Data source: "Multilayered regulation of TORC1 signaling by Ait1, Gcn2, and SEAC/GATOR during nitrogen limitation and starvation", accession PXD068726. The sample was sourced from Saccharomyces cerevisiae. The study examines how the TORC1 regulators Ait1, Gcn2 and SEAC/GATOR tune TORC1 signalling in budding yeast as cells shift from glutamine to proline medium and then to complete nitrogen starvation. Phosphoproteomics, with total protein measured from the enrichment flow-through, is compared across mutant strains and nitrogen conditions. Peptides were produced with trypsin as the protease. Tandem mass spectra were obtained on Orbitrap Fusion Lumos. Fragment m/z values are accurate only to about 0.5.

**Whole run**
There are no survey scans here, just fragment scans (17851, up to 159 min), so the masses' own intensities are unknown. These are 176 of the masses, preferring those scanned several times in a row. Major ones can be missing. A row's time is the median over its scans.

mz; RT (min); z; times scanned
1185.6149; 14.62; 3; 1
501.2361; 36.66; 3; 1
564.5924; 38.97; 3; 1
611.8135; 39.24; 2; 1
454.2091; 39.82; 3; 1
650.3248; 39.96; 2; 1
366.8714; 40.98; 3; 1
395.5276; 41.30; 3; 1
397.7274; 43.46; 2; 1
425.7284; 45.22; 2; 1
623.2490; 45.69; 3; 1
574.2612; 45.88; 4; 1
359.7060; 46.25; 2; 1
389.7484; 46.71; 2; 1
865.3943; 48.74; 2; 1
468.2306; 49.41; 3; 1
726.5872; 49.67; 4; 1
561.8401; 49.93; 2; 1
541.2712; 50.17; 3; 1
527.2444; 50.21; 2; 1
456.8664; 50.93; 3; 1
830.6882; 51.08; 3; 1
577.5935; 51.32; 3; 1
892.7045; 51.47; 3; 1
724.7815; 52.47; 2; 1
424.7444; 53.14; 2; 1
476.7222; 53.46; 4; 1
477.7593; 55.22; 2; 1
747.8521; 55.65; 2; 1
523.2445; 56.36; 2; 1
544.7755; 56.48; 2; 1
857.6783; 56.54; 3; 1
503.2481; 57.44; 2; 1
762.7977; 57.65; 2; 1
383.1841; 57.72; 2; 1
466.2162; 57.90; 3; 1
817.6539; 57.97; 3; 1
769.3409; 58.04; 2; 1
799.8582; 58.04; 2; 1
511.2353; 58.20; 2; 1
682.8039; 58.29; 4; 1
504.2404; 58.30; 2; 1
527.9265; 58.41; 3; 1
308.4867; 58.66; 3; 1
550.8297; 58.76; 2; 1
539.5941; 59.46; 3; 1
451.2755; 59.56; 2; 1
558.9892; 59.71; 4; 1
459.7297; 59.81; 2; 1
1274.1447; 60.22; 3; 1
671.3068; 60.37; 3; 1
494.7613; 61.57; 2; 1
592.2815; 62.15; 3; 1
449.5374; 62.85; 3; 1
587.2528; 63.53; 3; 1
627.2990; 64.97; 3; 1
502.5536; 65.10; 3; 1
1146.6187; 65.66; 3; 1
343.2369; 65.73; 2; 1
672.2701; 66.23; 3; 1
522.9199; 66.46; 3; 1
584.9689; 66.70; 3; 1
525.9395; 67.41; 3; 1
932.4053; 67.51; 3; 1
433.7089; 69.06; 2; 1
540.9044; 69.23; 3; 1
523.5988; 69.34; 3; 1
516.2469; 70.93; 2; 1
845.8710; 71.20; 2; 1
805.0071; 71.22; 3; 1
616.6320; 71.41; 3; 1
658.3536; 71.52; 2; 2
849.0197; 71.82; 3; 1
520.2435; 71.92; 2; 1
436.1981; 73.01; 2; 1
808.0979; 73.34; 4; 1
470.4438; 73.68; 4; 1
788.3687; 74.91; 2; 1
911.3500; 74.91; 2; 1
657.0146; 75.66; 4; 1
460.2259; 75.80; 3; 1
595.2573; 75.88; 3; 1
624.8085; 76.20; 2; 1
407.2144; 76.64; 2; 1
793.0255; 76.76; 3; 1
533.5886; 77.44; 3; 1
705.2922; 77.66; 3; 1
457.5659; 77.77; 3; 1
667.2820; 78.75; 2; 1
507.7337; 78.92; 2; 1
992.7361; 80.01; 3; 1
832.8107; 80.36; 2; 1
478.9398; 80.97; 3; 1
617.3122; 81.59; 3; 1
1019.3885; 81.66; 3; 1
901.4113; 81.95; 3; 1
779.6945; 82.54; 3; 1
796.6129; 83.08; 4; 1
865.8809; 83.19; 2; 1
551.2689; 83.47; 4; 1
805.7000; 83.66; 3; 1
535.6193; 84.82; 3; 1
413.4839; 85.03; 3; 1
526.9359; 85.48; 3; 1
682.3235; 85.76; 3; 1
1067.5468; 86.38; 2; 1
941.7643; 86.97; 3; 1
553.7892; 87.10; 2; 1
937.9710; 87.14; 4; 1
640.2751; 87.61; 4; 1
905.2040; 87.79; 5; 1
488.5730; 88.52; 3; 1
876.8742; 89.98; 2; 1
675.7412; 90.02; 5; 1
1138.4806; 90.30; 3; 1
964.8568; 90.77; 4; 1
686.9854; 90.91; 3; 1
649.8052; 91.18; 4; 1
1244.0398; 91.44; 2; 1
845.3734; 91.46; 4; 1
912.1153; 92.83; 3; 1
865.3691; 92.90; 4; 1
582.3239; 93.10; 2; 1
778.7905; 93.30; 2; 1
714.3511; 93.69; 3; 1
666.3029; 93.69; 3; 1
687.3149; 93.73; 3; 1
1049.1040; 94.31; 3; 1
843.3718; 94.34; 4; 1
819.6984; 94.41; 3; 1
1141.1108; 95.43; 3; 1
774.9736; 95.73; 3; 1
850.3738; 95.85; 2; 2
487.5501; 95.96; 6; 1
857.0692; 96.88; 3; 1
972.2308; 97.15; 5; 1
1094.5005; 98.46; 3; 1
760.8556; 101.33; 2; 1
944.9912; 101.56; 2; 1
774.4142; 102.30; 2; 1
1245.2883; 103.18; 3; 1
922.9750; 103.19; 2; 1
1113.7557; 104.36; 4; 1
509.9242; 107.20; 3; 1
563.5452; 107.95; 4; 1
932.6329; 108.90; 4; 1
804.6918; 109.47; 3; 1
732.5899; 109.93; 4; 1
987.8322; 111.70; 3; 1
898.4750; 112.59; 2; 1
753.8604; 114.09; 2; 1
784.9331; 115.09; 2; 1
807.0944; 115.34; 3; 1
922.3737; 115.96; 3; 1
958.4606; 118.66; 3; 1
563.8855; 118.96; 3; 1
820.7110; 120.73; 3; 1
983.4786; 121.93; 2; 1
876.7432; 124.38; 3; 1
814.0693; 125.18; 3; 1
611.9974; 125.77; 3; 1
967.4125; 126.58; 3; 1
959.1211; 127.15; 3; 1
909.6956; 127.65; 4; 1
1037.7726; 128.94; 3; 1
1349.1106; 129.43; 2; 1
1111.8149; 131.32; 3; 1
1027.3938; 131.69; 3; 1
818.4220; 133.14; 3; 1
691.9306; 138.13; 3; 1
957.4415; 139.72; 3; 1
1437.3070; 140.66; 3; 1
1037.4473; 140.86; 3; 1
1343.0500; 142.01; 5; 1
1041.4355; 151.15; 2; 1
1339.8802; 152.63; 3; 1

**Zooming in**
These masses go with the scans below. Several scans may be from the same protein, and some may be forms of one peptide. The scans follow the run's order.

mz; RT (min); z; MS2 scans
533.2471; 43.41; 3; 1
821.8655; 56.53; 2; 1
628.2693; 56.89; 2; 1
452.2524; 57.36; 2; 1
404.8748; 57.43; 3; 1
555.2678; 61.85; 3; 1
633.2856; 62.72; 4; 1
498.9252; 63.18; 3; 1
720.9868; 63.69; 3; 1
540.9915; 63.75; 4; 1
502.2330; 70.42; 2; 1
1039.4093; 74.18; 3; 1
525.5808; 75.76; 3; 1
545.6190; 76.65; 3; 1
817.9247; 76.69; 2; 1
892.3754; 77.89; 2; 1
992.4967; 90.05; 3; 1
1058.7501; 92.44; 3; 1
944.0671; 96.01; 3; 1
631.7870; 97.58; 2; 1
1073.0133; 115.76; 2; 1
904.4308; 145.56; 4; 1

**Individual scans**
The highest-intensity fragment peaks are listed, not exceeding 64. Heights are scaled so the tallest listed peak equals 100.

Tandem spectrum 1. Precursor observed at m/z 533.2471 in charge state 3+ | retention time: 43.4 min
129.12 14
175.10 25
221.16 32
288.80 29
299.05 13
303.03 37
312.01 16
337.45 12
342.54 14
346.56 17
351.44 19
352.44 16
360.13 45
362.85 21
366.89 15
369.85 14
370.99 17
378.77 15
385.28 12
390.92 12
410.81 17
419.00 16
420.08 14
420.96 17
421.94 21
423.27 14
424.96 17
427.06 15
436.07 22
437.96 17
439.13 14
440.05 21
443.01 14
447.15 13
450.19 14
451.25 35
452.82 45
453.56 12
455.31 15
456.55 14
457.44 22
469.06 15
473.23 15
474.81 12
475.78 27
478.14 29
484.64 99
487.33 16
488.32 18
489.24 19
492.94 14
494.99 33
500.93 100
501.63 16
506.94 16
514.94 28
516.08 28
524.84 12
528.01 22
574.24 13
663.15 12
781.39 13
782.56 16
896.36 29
Best match: unknown

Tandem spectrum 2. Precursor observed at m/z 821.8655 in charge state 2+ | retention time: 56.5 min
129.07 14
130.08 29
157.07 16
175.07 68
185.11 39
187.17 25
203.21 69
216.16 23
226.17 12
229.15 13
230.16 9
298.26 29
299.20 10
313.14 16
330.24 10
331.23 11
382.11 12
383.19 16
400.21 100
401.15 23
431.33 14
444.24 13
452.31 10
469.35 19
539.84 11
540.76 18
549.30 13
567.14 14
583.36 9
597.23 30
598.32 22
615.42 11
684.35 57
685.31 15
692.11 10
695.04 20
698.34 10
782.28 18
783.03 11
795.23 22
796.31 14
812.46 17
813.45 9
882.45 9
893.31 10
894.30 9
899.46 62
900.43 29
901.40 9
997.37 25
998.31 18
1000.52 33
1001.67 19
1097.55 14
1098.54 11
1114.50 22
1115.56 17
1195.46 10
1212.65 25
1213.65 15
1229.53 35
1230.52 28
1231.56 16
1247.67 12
Best match: TTIDNTSQSGAS(ph)PQR (very strong)
Ion assignments: 157.07 is y1-18, 175.07 is y1 or a2, 185.11 is b2-18, 203.21 is b2, 298.26 is b3-18, 382.11 is y3-18, 400.21 is y3, 401.15 is y3 isotope, 431.33 is b4, 469.35 is y4-98, 567.14 is y4, 597.23 is y6-98, 615.42 is y12-98^2+, 684.35 is y7-98, 685.31 is y7-98 isotope, 695.04 is y6, 782.28 is y7, 812.46 is y8-98, 813.45 is y8-98 isotope, 893.31 is y8-17, 899.46 is y9-98, 900.43 is y9-98 isotope, 997.37 is y9, 998.31 is y9 isotope, 1000.52 is y10-98, 1001.67 is y10-98 isotope, 1114.50 is y11-98, 1115.56 is y11-98 isotope, 1195.46 is y11-17, 1212.65 is y11, 1213.65 is y11 isotope, 1229.53 is y12-98, 1230.52 is y12-98 isotope

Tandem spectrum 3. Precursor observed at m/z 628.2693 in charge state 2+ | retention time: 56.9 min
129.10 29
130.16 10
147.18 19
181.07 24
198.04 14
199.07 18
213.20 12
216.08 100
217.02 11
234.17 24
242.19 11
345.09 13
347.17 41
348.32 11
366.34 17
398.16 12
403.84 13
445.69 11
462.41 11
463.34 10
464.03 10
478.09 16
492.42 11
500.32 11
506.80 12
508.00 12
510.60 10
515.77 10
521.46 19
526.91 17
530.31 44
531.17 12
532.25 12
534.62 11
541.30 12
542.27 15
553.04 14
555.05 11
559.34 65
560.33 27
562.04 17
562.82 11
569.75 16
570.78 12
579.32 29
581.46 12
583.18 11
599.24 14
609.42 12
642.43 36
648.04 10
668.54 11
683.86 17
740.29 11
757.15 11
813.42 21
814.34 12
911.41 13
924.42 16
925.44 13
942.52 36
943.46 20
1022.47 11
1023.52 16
Best match: SQEGNT(ph)PDLSK (very strong)
Ion assignments: 129.10 is y1-18, 147.18 is y1, 198.04 is b2-18, 199.07 is b2-17, 216.08 is b2, 234.17 is y2, 345.09 is b3, 347.17 is y3, 462.41 is y4, 541.30 is y5-18, 542.27 is y5-17, 559.34 is y5, 560.33 is y5 isotope, 579.32 is prec-98^2+, 599.24 is b6-98, 642.43 is y6-98, 740.29 is y6, 813.42 is y8-98, 814.34 is y8-98 isotope, 911.41 is y8, 924.42 is b9-98, 942.52 is y9-98, 943.46 is y9-98 isotope, 1022.47 is b9 or y9-18

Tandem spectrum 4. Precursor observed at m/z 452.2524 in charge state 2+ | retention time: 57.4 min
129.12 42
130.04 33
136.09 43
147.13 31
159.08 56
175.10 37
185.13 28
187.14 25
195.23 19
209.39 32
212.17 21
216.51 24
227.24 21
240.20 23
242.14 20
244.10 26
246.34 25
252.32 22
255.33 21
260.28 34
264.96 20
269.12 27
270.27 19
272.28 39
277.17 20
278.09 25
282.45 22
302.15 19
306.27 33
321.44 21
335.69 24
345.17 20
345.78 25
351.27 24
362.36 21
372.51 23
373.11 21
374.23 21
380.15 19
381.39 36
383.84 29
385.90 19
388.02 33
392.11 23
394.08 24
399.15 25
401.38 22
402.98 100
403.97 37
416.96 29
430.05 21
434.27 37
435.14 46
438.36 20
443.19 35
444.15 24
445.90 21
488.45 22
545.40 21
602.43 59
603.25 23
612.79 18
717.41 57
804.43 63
Best match: VSDGSLVAR (strong)
Ion assignments: 159.08 is a2, 175.10 is y1, 187.14 is b2, 246.34 is y2, 302.15 is b3, 345.17 is y3, 402.98 is y8^2+, 443.19 is prec-18^2+, 545.40 is y5, 602.43 is y6, 603.25 is y6 isotope, 717.41 is y7, 804.43 is y8

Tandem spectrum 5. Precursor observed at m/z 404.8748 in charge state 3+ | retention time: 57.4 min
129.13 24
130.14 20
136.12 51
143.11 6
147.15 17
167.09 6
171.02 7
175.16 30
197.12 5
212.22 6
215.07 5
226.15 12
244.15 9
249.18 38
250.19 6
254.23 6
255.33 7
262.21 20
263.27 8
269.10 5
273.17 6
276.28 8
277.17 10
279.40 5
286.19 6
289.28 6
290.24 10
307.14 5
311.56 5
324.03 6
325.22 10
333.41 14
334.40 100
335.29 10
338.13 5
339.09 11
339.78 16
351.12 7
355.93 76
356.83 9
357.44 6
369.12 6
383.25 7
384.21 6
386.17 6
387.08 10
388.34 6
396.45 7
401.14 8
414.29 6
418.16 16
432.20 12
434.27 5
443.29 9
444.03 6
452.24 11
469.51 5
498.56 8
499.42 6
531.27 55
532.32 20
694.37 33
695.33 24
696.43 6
Best match: no confident match

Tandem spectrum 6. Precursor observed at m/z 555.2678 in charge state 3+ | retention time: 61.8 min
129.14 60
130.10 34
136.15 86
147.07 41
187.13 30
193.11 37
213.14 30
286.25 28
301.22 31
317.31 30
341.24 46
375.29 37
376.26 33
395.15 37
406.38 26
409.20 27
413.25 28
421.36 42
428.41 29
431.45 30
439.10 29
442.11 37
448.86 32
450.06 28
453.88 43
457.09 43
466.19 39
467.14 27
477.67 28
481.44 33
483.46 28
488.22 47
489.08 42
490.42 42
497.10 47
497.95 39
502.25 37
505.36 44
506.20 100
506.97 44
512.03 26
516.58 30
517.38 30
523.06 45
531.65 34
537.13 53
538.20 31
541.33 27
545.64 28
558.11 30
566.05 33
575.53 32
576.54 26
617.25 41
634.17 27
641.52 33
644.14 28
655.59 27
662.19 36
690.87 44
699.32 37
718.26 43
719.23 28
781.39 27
Best match: TPNSGTC(cam)EVTYIGHK (very strong)
Ion assignments: 147.07 is y1, 341.24 is y3, 409.20 is y7^2+, 439.10 is b5-18, 457.09 is b5, 558.11 is b6, 617.25 is y5, 662.19 is b12^2+, 690.87 is b13^2+, 718.26 is y6

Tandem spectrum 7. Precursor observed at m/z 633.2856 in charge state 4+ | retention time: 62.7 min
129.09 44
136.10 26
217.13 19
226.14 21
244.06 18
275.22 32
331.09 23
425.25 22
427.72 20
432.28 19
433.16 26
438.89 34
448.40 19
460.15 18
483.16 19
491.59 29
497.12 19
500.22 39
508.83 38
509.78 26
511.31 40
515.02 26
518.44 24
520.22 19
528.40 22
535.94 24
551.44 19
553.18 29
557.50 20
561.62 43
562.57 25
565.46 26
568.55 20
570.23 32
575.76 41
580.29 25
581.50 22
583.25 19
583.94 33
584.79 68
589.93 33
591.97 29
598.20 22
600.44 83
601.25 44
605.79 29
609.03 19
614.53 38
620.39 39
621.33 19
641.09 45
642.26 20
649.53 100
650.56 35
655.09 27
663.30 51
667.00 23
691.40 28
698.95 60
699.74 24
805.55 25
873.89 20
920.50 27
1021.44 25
Best match: T(ph)NTHRSNS(ph)GPIAITDNAETDKK (very weak); else T(ph)NTHRS(ph)NSGPIAITDNAETDKK (very weak); else TNTHRS(ph)NS(ph)GPIAITDNAETDKK (very weak); else TNT(ph)HRSNS(ph)GPIAITDNAETDKK (very weak)
Ion assignments (best match): 129.09 is y1-18, 275.22 is y2, 511.31 is y9^2+, 609.03 is prec-98^4+, 614.53 is b11-98^2+ or y17^3+, 620.39 is y5, 621.33 is y5 isotope, 663.30 is b11^2+, 691.40 is y6, 698.95 is b12^2+, 805.55 is y7, 920.50 is y8 or b16^2+, 1021.44 is y9

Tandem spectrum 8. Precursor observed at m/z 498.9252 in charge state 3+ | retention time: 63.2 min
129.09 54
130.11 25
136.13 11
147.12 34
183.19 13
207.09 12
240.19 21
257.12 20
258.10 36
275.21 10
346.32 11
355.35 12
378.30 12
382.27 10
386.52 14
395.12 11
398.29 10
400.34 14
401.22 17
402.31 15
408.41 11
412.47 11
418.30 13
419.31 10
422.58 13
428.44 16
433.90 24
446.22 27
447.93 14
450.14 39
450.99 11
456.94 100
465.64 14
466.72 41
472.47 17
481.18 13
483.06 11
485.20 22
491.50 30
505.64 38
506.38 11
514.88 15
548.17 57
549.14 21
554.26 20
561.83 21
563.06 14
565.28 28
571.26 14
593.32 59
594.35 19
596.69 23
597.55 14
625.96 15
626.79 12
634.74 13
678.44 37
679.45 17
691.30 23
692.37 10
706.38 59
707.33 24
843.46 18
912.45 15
Best match: RTSTFLHS(ph)PIQK (very strong)
Ion assignments: 129.09 is a1 or y1-18, 147.12 is y1, 257.12 is y2-18, 258.10 is b2, 275.21 is y2, 346.32 is y6-98^2+, 395.12 is y6^2+, 446.22 is b4, 456.94 is b8-98^2+, 466.72 is prec-98^3+, 485.20 is y4, 505.64 is b8^2+, 554.26 is b9^2+ or y5-98, 561.83 is b10-98^2+, 565.28 is a5, 593.32 is b5, 594.35 is b5 isotope, 625.96 is b11-98^2+, 706.38 is b6, 707.33 is b6 isotope, 843.46 is b7, 912.45 is b8-98

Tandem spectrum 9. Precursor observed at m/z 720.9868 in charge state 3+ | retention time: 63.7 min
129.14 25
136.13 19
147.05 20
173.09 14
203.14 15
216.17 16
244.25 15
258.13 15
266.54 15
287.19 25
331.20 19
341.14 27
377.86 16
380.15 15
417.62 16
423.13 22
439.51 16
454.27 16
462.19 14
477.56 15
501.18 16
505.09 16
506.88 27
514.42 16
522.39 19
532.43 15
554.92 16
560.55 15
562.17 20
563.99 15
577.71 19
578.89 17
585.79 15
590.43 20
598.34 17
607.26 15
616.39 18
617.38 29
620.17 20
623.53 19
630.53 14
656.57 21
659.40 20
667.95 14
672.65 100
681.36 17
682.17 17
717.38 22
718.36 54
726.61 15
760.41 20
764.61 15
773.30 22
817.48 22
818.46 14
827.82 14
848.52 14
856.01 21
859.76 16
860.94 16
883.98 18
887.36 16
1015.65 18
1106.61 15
Relative to scan 6, the neutral mass is about 497.16 Da heavier. Shared peaks include that scan's y1, y3, y5 and y6.
Best match: SDSKT(ph)PNSGTC(cam)EVTYIGHK (weak); else SDSKTPNS(ph)GTC(cam)EVTYIGHK (very weak); else SDS(ph)KTPNSGTC(cam)EVTYIGHK (very weak); else SDSKTPNSGT(ph)C(cam)EVTYIGHK (very weak)
Ion assignments (best match): 136.13 is imm. Y, 147.05 is y1, 203.14 is b2, 341.14 is y3, 454.27 is y4, 477.56 is b9^2+, 501.18 is b5-98, 598.34 is b6-98, 617.38 is y5, 672.65 is b12^2+ or b18^3+, 718.36 is y6, 817.48 is y7, 818.46 is y7 isotope, 1106.61 is y9

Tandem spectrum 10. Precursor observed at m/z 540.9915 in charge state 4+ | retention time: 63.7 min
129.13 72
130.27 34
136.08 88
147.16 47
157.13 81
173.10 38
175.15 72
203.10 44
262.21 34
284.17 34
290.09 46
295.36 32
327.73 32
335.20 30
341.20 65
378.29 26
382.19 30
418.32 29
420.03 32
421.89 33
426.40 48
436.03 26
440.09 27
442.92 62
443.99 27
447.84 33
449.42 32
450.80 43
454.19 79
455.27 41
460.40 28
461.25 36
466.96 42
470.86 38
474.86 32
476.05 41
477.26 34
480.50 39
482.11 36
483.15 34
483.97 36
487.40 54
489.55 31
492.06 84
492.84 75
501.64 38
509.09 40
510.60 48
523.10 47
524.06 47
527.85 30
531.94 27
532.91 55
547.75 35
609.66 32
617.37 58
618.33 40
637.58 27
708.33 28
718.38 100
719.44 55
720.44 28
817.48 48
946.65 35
Best match: SDSKT(ph)PNSGTC(cam)EVTYIGHK (weak); else SDSKTPNS(ph)GTC(cam)EVTYIGHK (very weak); else SDSKTPNSGT(ph)C(cam)EVTYIGHK (very weak); else SDS(ph)KTPNSGTC(cam)EVTYIGHK (very weak)
Ion assignments (best match): 129.13 is y1-18, 136.08 is imm. Y, 147.16 is y1, 175.15 is a2, 203.10 is b2, 262.21 is a3, 284.17 is y2, 290.09 is b3, 341.20 is y3, 418.32 is b4, 454.19 is y4, 617.37 is y5, 718.38 is y6, 719.44 is y6 isotope, 817.48 is y7, 946.65 is y8

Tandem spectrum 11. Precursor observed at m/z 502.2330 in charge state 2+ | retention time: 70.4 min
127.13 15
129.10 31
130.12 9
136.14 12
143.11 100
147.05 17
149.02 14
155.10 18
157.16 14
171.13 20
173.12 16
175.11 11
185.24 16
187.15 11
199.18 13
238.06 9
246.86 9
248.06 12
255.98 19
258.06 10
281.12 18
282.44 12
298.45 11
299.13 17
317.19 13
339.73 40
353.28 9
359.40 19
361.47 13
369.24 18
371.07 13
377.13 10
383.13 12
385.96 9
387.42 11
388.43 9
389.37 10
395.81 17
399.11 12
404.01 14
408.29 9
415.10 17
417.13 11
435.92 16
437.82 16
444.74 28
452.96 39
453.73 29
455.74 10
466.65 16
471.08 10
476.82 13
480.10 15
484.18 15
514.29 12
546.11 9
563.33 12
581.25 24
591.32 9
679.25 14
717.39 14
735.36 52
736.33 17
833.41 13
Best match: GIGPTYS(ph)TK (strong); else GIGPTYST(ph)K (very weak)
Ion assignments (best match): 129.10 is y1-18, 136.14 is imm. Y, 143.11 is a2, 147.05 is y1, 171.13 is b2, 248.06 is y2, 317.19 is y3-98, 339.73 is y6-98^2+, 415.10 is y3, 452.96 is prec-98^2+, 480.10 is y4-98, 581.25 is y5-98, 679.25 is y5, 735.36 is y7-98, 736.33 is y7-98 isotope, 833.41 is y7

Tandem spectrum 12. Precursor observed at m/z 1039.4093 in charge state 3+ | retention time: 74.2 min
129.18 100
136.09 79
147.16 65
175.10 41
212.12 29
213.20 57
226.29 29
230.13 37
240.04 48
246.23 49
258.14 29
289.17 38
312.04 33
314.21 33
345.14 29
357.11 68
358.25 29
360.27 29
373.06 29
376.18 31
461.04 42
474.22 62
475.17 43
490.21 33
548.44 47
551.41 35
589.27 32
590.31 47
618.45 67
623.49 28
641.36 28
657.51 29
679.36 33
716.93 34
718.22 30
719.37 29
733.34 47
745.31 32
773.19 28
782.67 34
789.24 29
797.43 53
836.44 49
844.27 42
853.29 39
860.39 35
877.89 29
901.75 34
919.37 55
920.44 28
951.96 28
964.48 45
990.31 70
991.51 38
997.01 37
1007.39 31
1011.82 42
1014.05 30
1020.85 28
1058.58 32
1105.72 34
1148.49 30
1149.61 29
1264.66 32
Best match: KC(cam)SPSFEQYDNDDT(ph)EDDAGEDKDEVK (strong); else KC(cam)SPSFEQY(ph)DNDDTEDDAGEDKDEVK (very weak)
Ion assignments (best match): 129.18 is y1-18, 136.09 is imm. Y, 147.16 is y1, 246.23 is y2, 289.17 is b2, 376.18 is b3, 490.21 is y4, 618.45 is y5, 733.34 is y6, 836.44 is b7, 853.29 is y21^3+, 919.37 is y8, 920.44 is y8 isotope, 964.48 is b8, 997.01 is y25^3+

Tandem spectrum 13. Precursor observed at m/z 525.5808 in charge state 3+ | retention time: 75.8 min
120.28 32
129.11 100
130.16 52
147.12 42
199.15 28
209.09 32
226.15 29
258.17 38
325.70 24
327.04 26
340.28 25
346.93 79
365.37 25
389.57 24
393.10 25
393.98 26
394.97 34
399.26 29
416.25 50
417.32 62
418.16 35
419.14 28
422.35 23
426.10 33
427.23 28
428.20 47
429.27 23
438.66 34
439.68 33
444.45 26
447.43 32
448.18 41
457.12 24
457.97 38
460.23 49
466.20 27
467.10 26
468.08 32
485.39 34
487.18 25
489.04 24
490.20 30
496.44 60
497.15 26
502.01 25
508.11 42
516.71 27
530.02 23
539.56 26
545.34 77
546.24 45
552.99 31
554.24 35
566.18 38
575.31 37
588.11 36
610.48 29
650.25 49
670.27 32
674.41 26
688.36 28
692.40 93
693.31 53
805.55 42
Best match: RT(ph)STFLHS(ph)PIQK (moderate); else RTST(ph)FLHS(ph)PIQK (very weak)
Ion assignments (best match): 120.28 is imm. F, 129.11 is a1 or y1-18, 147.12 is y1, 327.04 is b3-98 or y5^2+, 393.98 is b6^2+, 428.20 is b4-98, 485.39 is y4, 554.24 is y5-98, 610.48 is y10-18^2+, 688.36 is b6-98

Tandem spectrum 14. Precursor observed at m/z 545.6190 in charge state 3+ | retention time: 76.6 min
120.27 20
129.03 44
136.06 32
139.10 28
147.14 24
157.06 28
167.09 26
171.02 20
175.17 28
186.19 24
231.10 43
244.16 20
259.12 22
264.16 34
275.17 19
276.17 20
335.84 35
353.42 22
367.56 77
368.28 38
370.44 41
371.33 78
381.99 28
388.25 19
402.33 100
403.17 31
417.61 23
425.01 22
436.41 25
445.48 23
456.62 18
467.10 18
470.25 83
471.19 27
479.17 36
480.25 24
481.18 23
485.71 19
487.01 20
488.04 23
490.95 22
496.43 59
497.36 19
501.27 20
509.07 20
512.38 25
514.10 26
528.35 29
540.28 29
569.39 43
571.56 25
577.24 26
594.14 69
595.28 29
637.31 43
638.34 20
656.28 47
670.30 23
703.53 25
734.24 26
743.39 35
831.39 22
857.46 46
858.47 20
Best match: KGT(ph)INPSNSSVVPVR (moderate); else KGTINPS(ph)NSSVVPVR (very weak)
Ion assignments (best match): 157.06 is y1-18, 175.17 is y1, 186.19 is b2, 371.33 is y3, 470.25 is y4, 471.19 is y4 isotope, 569.39 is y5, 577.24 is b5-17, 594.14 is b5, 595.28 is b5 isotope, 656.28 is y6, 743.39 is y7, 857.46 is y8, 858.47 is y8 isotope

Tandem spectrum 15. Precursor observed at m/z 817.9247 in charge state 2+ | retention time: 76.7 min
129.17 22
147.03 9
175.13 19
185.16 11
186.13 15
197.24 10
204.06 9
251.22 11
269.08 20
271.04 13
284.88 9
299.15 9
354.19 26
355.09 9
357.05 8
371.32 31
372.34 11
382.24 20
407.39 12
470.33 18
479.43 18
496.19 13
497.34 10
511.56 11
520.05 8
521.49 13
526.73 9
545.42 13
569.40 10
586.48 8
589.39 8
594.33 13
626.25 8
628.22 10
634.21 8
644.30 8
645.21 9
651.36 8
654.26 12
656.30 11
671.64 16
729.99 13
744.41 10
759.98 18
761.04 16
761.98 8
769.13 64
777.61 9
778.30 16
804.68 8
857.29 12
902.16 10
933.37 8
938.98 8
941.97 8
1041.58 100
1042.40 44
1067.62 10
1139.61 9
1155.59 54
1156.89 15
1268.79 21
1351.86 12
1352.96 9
Best match: KGT(ph)INPSNSSVVPVR (very strong)
Ion assignments: 175.13 is y1, 186.13 is b2, 269.08 is b3-98, 354.19 is y3-17, 355.09 is y3-17 isotope, 371.32 is y3, 382.24 is b4-98, 470.33 is y4, 521.49 is y10^2+, 569.40 is y5, 594.33 is b5, 656.30 is y6, 769.13 is prec-98^2+, 778.30 is b7, 1041.58 is y10, 1042.40 is y10 isotope, 1067.62 is b11-98, 1155.59 is y11, 1268.79 is y12

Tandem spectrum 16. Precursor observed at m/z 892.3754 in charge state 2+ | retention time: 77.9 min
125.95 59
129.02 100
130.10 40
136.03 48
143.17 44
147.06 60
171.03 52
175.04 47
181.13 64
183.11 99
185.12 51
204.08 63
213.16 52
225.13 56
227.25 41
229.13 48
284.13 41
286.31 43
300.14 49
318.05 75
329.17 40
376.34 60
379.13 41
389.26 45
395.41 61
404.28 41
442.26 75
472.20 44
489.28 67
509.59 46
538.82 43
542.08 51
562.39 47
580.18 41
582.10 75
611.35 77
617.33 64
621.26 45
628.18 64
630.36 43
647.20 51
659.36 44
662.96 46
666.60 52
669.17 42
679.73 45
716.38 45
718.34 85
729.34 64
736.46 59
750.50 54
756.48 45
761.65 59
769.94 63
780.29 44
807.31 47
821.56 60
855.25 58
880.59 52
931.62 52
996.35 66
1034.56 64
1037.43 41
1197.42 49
Best match: STEDESS(ph)SYTQLTQK (very weak); else STEDESSS(ph)YTQLTQK (very weak); else STEDES(ph)SSYTQLTQK (very weak); else S(ph)TEDESSSYTQLTQK (very weak)
Ion assignments (best match): 129.02 is y1-18, 136.03 is imm. Y, 147.06 is y1, 171.03 is b2-18, 318.05 is b3, 489.28 is y4, 617.33 is y5, 718.34 is y6, 1037.43 is y9-98, 1197.42 is b11-98

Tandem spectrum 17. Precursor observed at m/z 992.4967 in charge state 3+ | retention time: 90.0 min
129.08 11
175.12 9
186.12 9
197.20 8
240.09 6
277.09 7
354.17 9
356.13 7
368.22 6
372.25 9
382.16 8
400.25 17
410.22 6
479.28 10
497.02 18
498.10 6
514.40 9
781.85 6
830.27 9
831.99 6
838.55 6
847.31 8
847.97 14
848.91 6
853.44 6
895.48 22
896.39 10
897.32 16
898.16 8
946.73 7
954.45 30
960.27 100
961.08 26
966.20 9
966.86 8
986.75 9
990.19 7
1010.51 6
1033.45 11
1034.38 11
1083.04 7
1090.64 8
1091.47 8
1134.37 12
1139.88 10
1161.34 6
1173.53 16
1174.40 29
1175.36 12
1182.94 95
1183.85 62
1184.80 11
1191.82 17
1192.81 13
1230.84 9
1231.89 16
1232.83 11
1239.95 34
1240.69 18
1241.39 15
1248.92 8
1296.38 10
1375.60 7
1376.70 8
Best match: KGTINPSNSSVVPVRVS(ph)YDASSSTSTVR (very strong)
Ion assignments: 175.12 is y1, 186.12 is b2, 372.25 is a4, 382.16 is b4-18, 400.25 is b4, 514.40 is b5, 847.31 is y16-98^2+, 847.97 is y15^2+, 895.48 is y9, 897.32 is y25^3+ or y17-98^2+, 946.73 is y18-98^2+, 960.27 is prec-98^3+, 990.19 is y19-98^2+, 1010.51 is y10, 1033.45 is y20-98^2+, 1090.64 is y21-98^2+, 1134.37 is y22-98^2+, 1139.88 is y21^2+, 1173.53 is y11, 1182.94 is y22^2+, 1231.89 is y23^2+, 1239.95 is y24-98^2+, 1296.38 is y25-98^2+, 1375.60 is y27-98^2+

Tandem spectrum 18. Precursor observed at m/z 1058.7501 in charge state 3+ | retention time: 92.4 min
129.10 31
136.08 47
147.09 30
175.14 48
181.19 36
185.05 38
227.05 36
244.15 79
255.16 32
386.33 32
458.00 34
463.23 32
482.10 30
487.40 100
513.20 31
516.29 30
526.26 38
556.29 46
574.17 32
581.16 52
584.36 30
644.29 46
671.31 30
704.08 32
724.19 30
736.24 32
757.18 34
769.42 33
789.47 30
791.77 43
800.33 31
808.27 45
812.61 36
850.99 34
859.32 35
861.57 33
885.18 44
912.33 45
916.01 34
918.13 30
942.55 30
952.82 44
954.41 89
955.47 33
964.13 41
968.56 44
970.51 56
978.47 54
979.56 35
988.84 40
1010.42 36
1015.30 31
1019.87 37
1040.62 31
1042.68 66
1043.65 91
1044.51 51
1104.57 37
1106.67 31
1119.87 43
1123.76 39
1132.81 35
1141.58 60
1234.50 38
Best match: no reliable match

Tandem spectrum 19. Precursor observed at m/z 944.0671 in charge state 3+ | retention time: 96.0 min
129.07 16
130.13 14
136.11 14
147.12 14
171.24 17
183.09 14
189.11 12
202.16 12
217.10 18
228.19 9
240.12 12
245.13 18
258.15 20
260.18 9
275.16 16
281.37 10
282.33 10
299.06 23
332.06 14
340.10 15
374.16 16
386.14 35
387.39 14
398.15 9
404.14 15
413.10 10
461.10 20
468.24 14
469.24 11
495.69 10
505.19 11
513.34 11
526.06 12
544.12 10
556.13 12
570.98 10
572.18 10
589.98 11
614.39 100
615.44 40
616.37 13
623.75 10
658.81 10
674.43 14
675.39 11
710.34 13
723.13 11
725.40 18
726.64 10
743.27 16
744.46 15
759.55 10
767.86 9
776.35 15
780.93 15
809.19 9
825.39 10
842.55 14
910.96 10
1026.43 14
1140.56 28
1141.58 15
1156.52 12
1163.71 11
Best match: unknown

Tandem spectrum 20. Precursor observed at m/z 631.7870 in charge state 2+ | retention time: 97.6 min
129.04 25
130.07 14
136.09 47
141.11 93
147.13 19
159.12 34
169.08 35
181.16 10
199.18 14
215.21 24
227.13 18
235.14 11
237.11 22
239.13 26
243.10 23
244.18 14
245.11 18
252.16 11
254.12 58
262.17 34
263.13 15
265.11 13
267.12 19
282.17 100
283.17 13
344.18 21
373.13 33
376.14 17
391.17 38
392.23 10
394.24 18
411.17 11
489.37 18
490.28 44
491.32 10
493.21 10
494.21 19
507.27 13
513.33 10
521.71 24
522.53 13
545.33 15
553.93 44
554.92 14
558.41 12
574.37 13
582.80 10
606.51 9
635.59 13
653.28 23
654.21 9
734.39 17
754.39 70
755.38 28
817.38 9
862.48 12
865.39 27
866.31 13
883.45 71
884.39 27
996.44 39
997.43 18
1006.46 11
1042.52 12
Best match: S(ph)VLETYVEDK (very strong)
Ion assignments: 129.04 is y1-18, 136.09 is imm. Y, 147.13 is y1, 169.08 is b2-98, 239.13 is a2, 245.11 is y2-17, 262.17 is y2, 267.12 is b2, 282.17 is b3-98, 391.17 is y3, 392.23 is y3 isotope, 411.17 is b4-98, 490.28 is y4, 491.32 is y4 isotope, 582.80 is prec-98^2+, 653.28 is y5, 654.21 is y5 isotope, 754.39 is y6, 755.38 is y6 isotope, 865.39 is y7-18, 866.31 is y7-18 isotope, 883.45 is y7, 884.39 is y7 isotope, 996.44 is y8, 997.43 is y8 isotope

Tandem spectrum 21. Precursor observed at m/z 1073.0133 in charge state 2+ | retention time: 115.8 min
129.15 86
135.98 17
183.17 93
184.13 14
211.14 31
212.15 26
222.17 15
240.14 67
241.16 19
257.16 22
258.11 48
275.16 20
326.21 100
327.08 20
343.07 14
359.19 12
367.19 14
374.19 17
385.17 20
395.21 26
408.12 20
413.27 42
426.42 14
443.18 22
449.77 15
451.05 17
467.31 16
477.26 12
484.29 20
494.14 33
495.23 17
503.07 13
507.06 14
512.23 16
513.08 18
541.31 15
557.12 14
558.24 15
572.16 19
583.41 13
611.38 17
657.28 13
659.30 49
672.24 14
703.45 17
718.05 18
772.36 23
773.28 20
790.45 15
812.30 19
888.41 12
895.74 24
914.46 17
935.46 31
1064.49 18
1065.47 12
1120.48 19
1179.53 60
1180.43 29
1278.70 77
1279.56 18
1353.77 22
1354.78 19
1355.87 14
Best match: EKPIDSVVDEYLSES(ph)VQK (strong)
Ion assignments: 129.15 is y1-18, 135.98 is imm. Y, 240.14 is b2-18, 257.16 is y2-18, 258.11 is b2, 275.16 is y2, 374.19 is y3, 443.18 is y4-98, 541.31 is y4, 572.16 is y5-98, 583.41 is b5, 659.30 is y6-98, 772.36 is y7-98, 790.45 is y14-98^2+, 935.46 is y8-98, 1179.53 is y10-98, 1180.43 is y10-98 isotope, 1278.70 is y11-98, 1279.56 is y11-98 isotope

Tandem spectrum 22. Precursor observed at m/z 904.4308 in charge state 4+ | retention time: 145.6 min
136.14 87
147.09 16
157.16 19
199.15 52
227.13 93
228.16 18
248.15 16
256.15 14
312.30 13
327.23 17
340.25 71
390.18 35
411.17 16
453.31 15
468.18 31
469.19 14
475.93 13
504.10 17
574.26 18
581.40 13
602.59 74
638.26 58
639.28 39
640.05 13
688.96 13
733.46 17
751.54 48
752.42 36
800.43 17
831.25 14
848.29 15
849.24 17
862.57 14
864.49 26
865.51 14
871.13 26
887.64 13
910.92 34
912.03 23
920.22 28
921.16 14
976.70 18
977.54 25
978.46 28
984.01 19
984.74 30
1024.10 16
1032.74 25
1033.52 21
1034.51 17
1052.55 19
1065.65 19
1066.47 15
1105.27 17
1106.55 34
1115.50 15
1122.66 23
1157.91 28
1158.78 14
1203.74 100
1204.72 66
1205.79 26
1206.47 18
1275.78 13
Best match: LNM(ox)KDDDKTDTFC(cam)GT(ph)PEYLAPELLLGLGYTK (moderate); else LNM(ox)KDDDKTDT(ph)FC(cam)GTPEYLAPELLLGLGYTK (very weak); else LNM(ox)KDDDKT(ph)DTFC(cam)GTPEYLAPELLLGLGYTK (very weak)
Ion assignments (best match): 136.14 is imm. Y, 147.09 is y1, 248.15 is y2, 411.17 is y3, 468.18 is y4, 581.40 is y5, 602.59 is y11^2+, 638.26 is y6, 733.46 is y7-18 or b6, 751.54 is y7, 848.29 is b7, 864.49 is y8, 865.51 is y8 isotope, 910.92 is b15-18^2+, 977.54 is y9, 984.01 is b17-98^2+, 1065.65 is b18-98^2+, 1106.55 is y10, 1157.91 is b20-98^2+, 1203.74 is y11, 1204.72 is y11 isotope, 1206.47 is b20^2+ or b21-98^2+

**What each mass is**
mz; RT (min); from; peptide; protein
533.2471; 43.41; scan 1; unknown; -
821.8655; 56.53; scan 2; TTIDNTSQSGAS(ph)PQR; YLL032C
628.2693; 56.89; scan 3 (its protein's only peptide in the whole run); SQEGNT(ph)PDLSK; REI1 (rests on one peptide)
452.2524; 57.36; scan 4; VSDGSLVAR; TUP1
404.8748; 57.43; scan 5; unknown; -
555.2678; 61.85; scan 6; TPNSGTC(cam)EVTYIGHK; TUP1
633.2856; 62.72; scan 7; T(ph)NTHRSNS(ph)GPIAITDNAETDKK (site uncertain); TRK1
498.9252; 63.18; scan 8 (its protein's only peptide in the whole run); RTSTFLHS(ph)PIQK; WSC4 (rests on one peptide)
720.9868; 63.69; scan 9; SDSKT(ph)PNSGTC(cam)EVTYIGHK (site uncertain); TUP1
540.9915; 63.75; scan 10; SDSKT(ph)PNSGTC(cam)EVTYIGHK (site uncertain); TUP1
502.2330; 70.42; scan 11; GIGPTYS(ph)TK (site uncertain); ADE12
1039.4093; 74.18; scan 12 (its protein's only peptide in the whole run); KC(cam)SPSFEQYDNDDT(ph)EDDAGEDKDEVK (site uncertain); YVC1 (rests on one peptide)
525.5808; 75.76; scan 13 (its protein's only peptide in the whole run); RT(ph)STFLHS(ph)PIQK (site uncertain); WSC4 (rests on one peptide)
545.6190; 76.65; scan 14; KGT(ph)INPSNSSVVPVR (site uncertain); YPK1
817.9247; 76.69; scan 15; KGT(ph)INPSNSSVVPVR; YPK1
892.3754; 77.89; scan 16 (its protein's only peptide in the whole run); STEDESS(ph)SYTQLTQK (site uncertain); RIM8 (rests on one peptide)
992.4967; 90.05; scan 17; KGTINPSNSSVVPVRVS(ph)YDASSSTSTVR; YPK1
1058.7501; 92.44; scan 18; unknown; -
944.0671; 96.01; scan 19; unknown; -
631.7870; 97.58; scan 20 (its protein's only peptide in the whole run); S(ph)VLETYVEDK; FMP42 (rests on one peptide)
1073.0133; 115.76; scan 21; EKPIDSVVDEYLSES(ph)VQK; YPK1
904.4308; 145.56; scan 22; LNM(ox)KDDDKTDTFC(cam)GT(ph)PEYLAPELLLGLGYTK (site uncertain); YPK1

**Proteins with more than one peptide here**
- Scans 4, 6, 9 and 10: 3 peptides of General transcriptional corepressor TUP1 (TUP1, P16649). These scans cover residues 372-380 and 612-630 of its 713 residues.
- Scans 14, 15, 17, 21 and 22: 4 peptides of Serine/threonine-protein kinase YPK1 (YPK1, P12688). These scans cover residues 55-82, 494-524 and 639-656 of its 680 residues.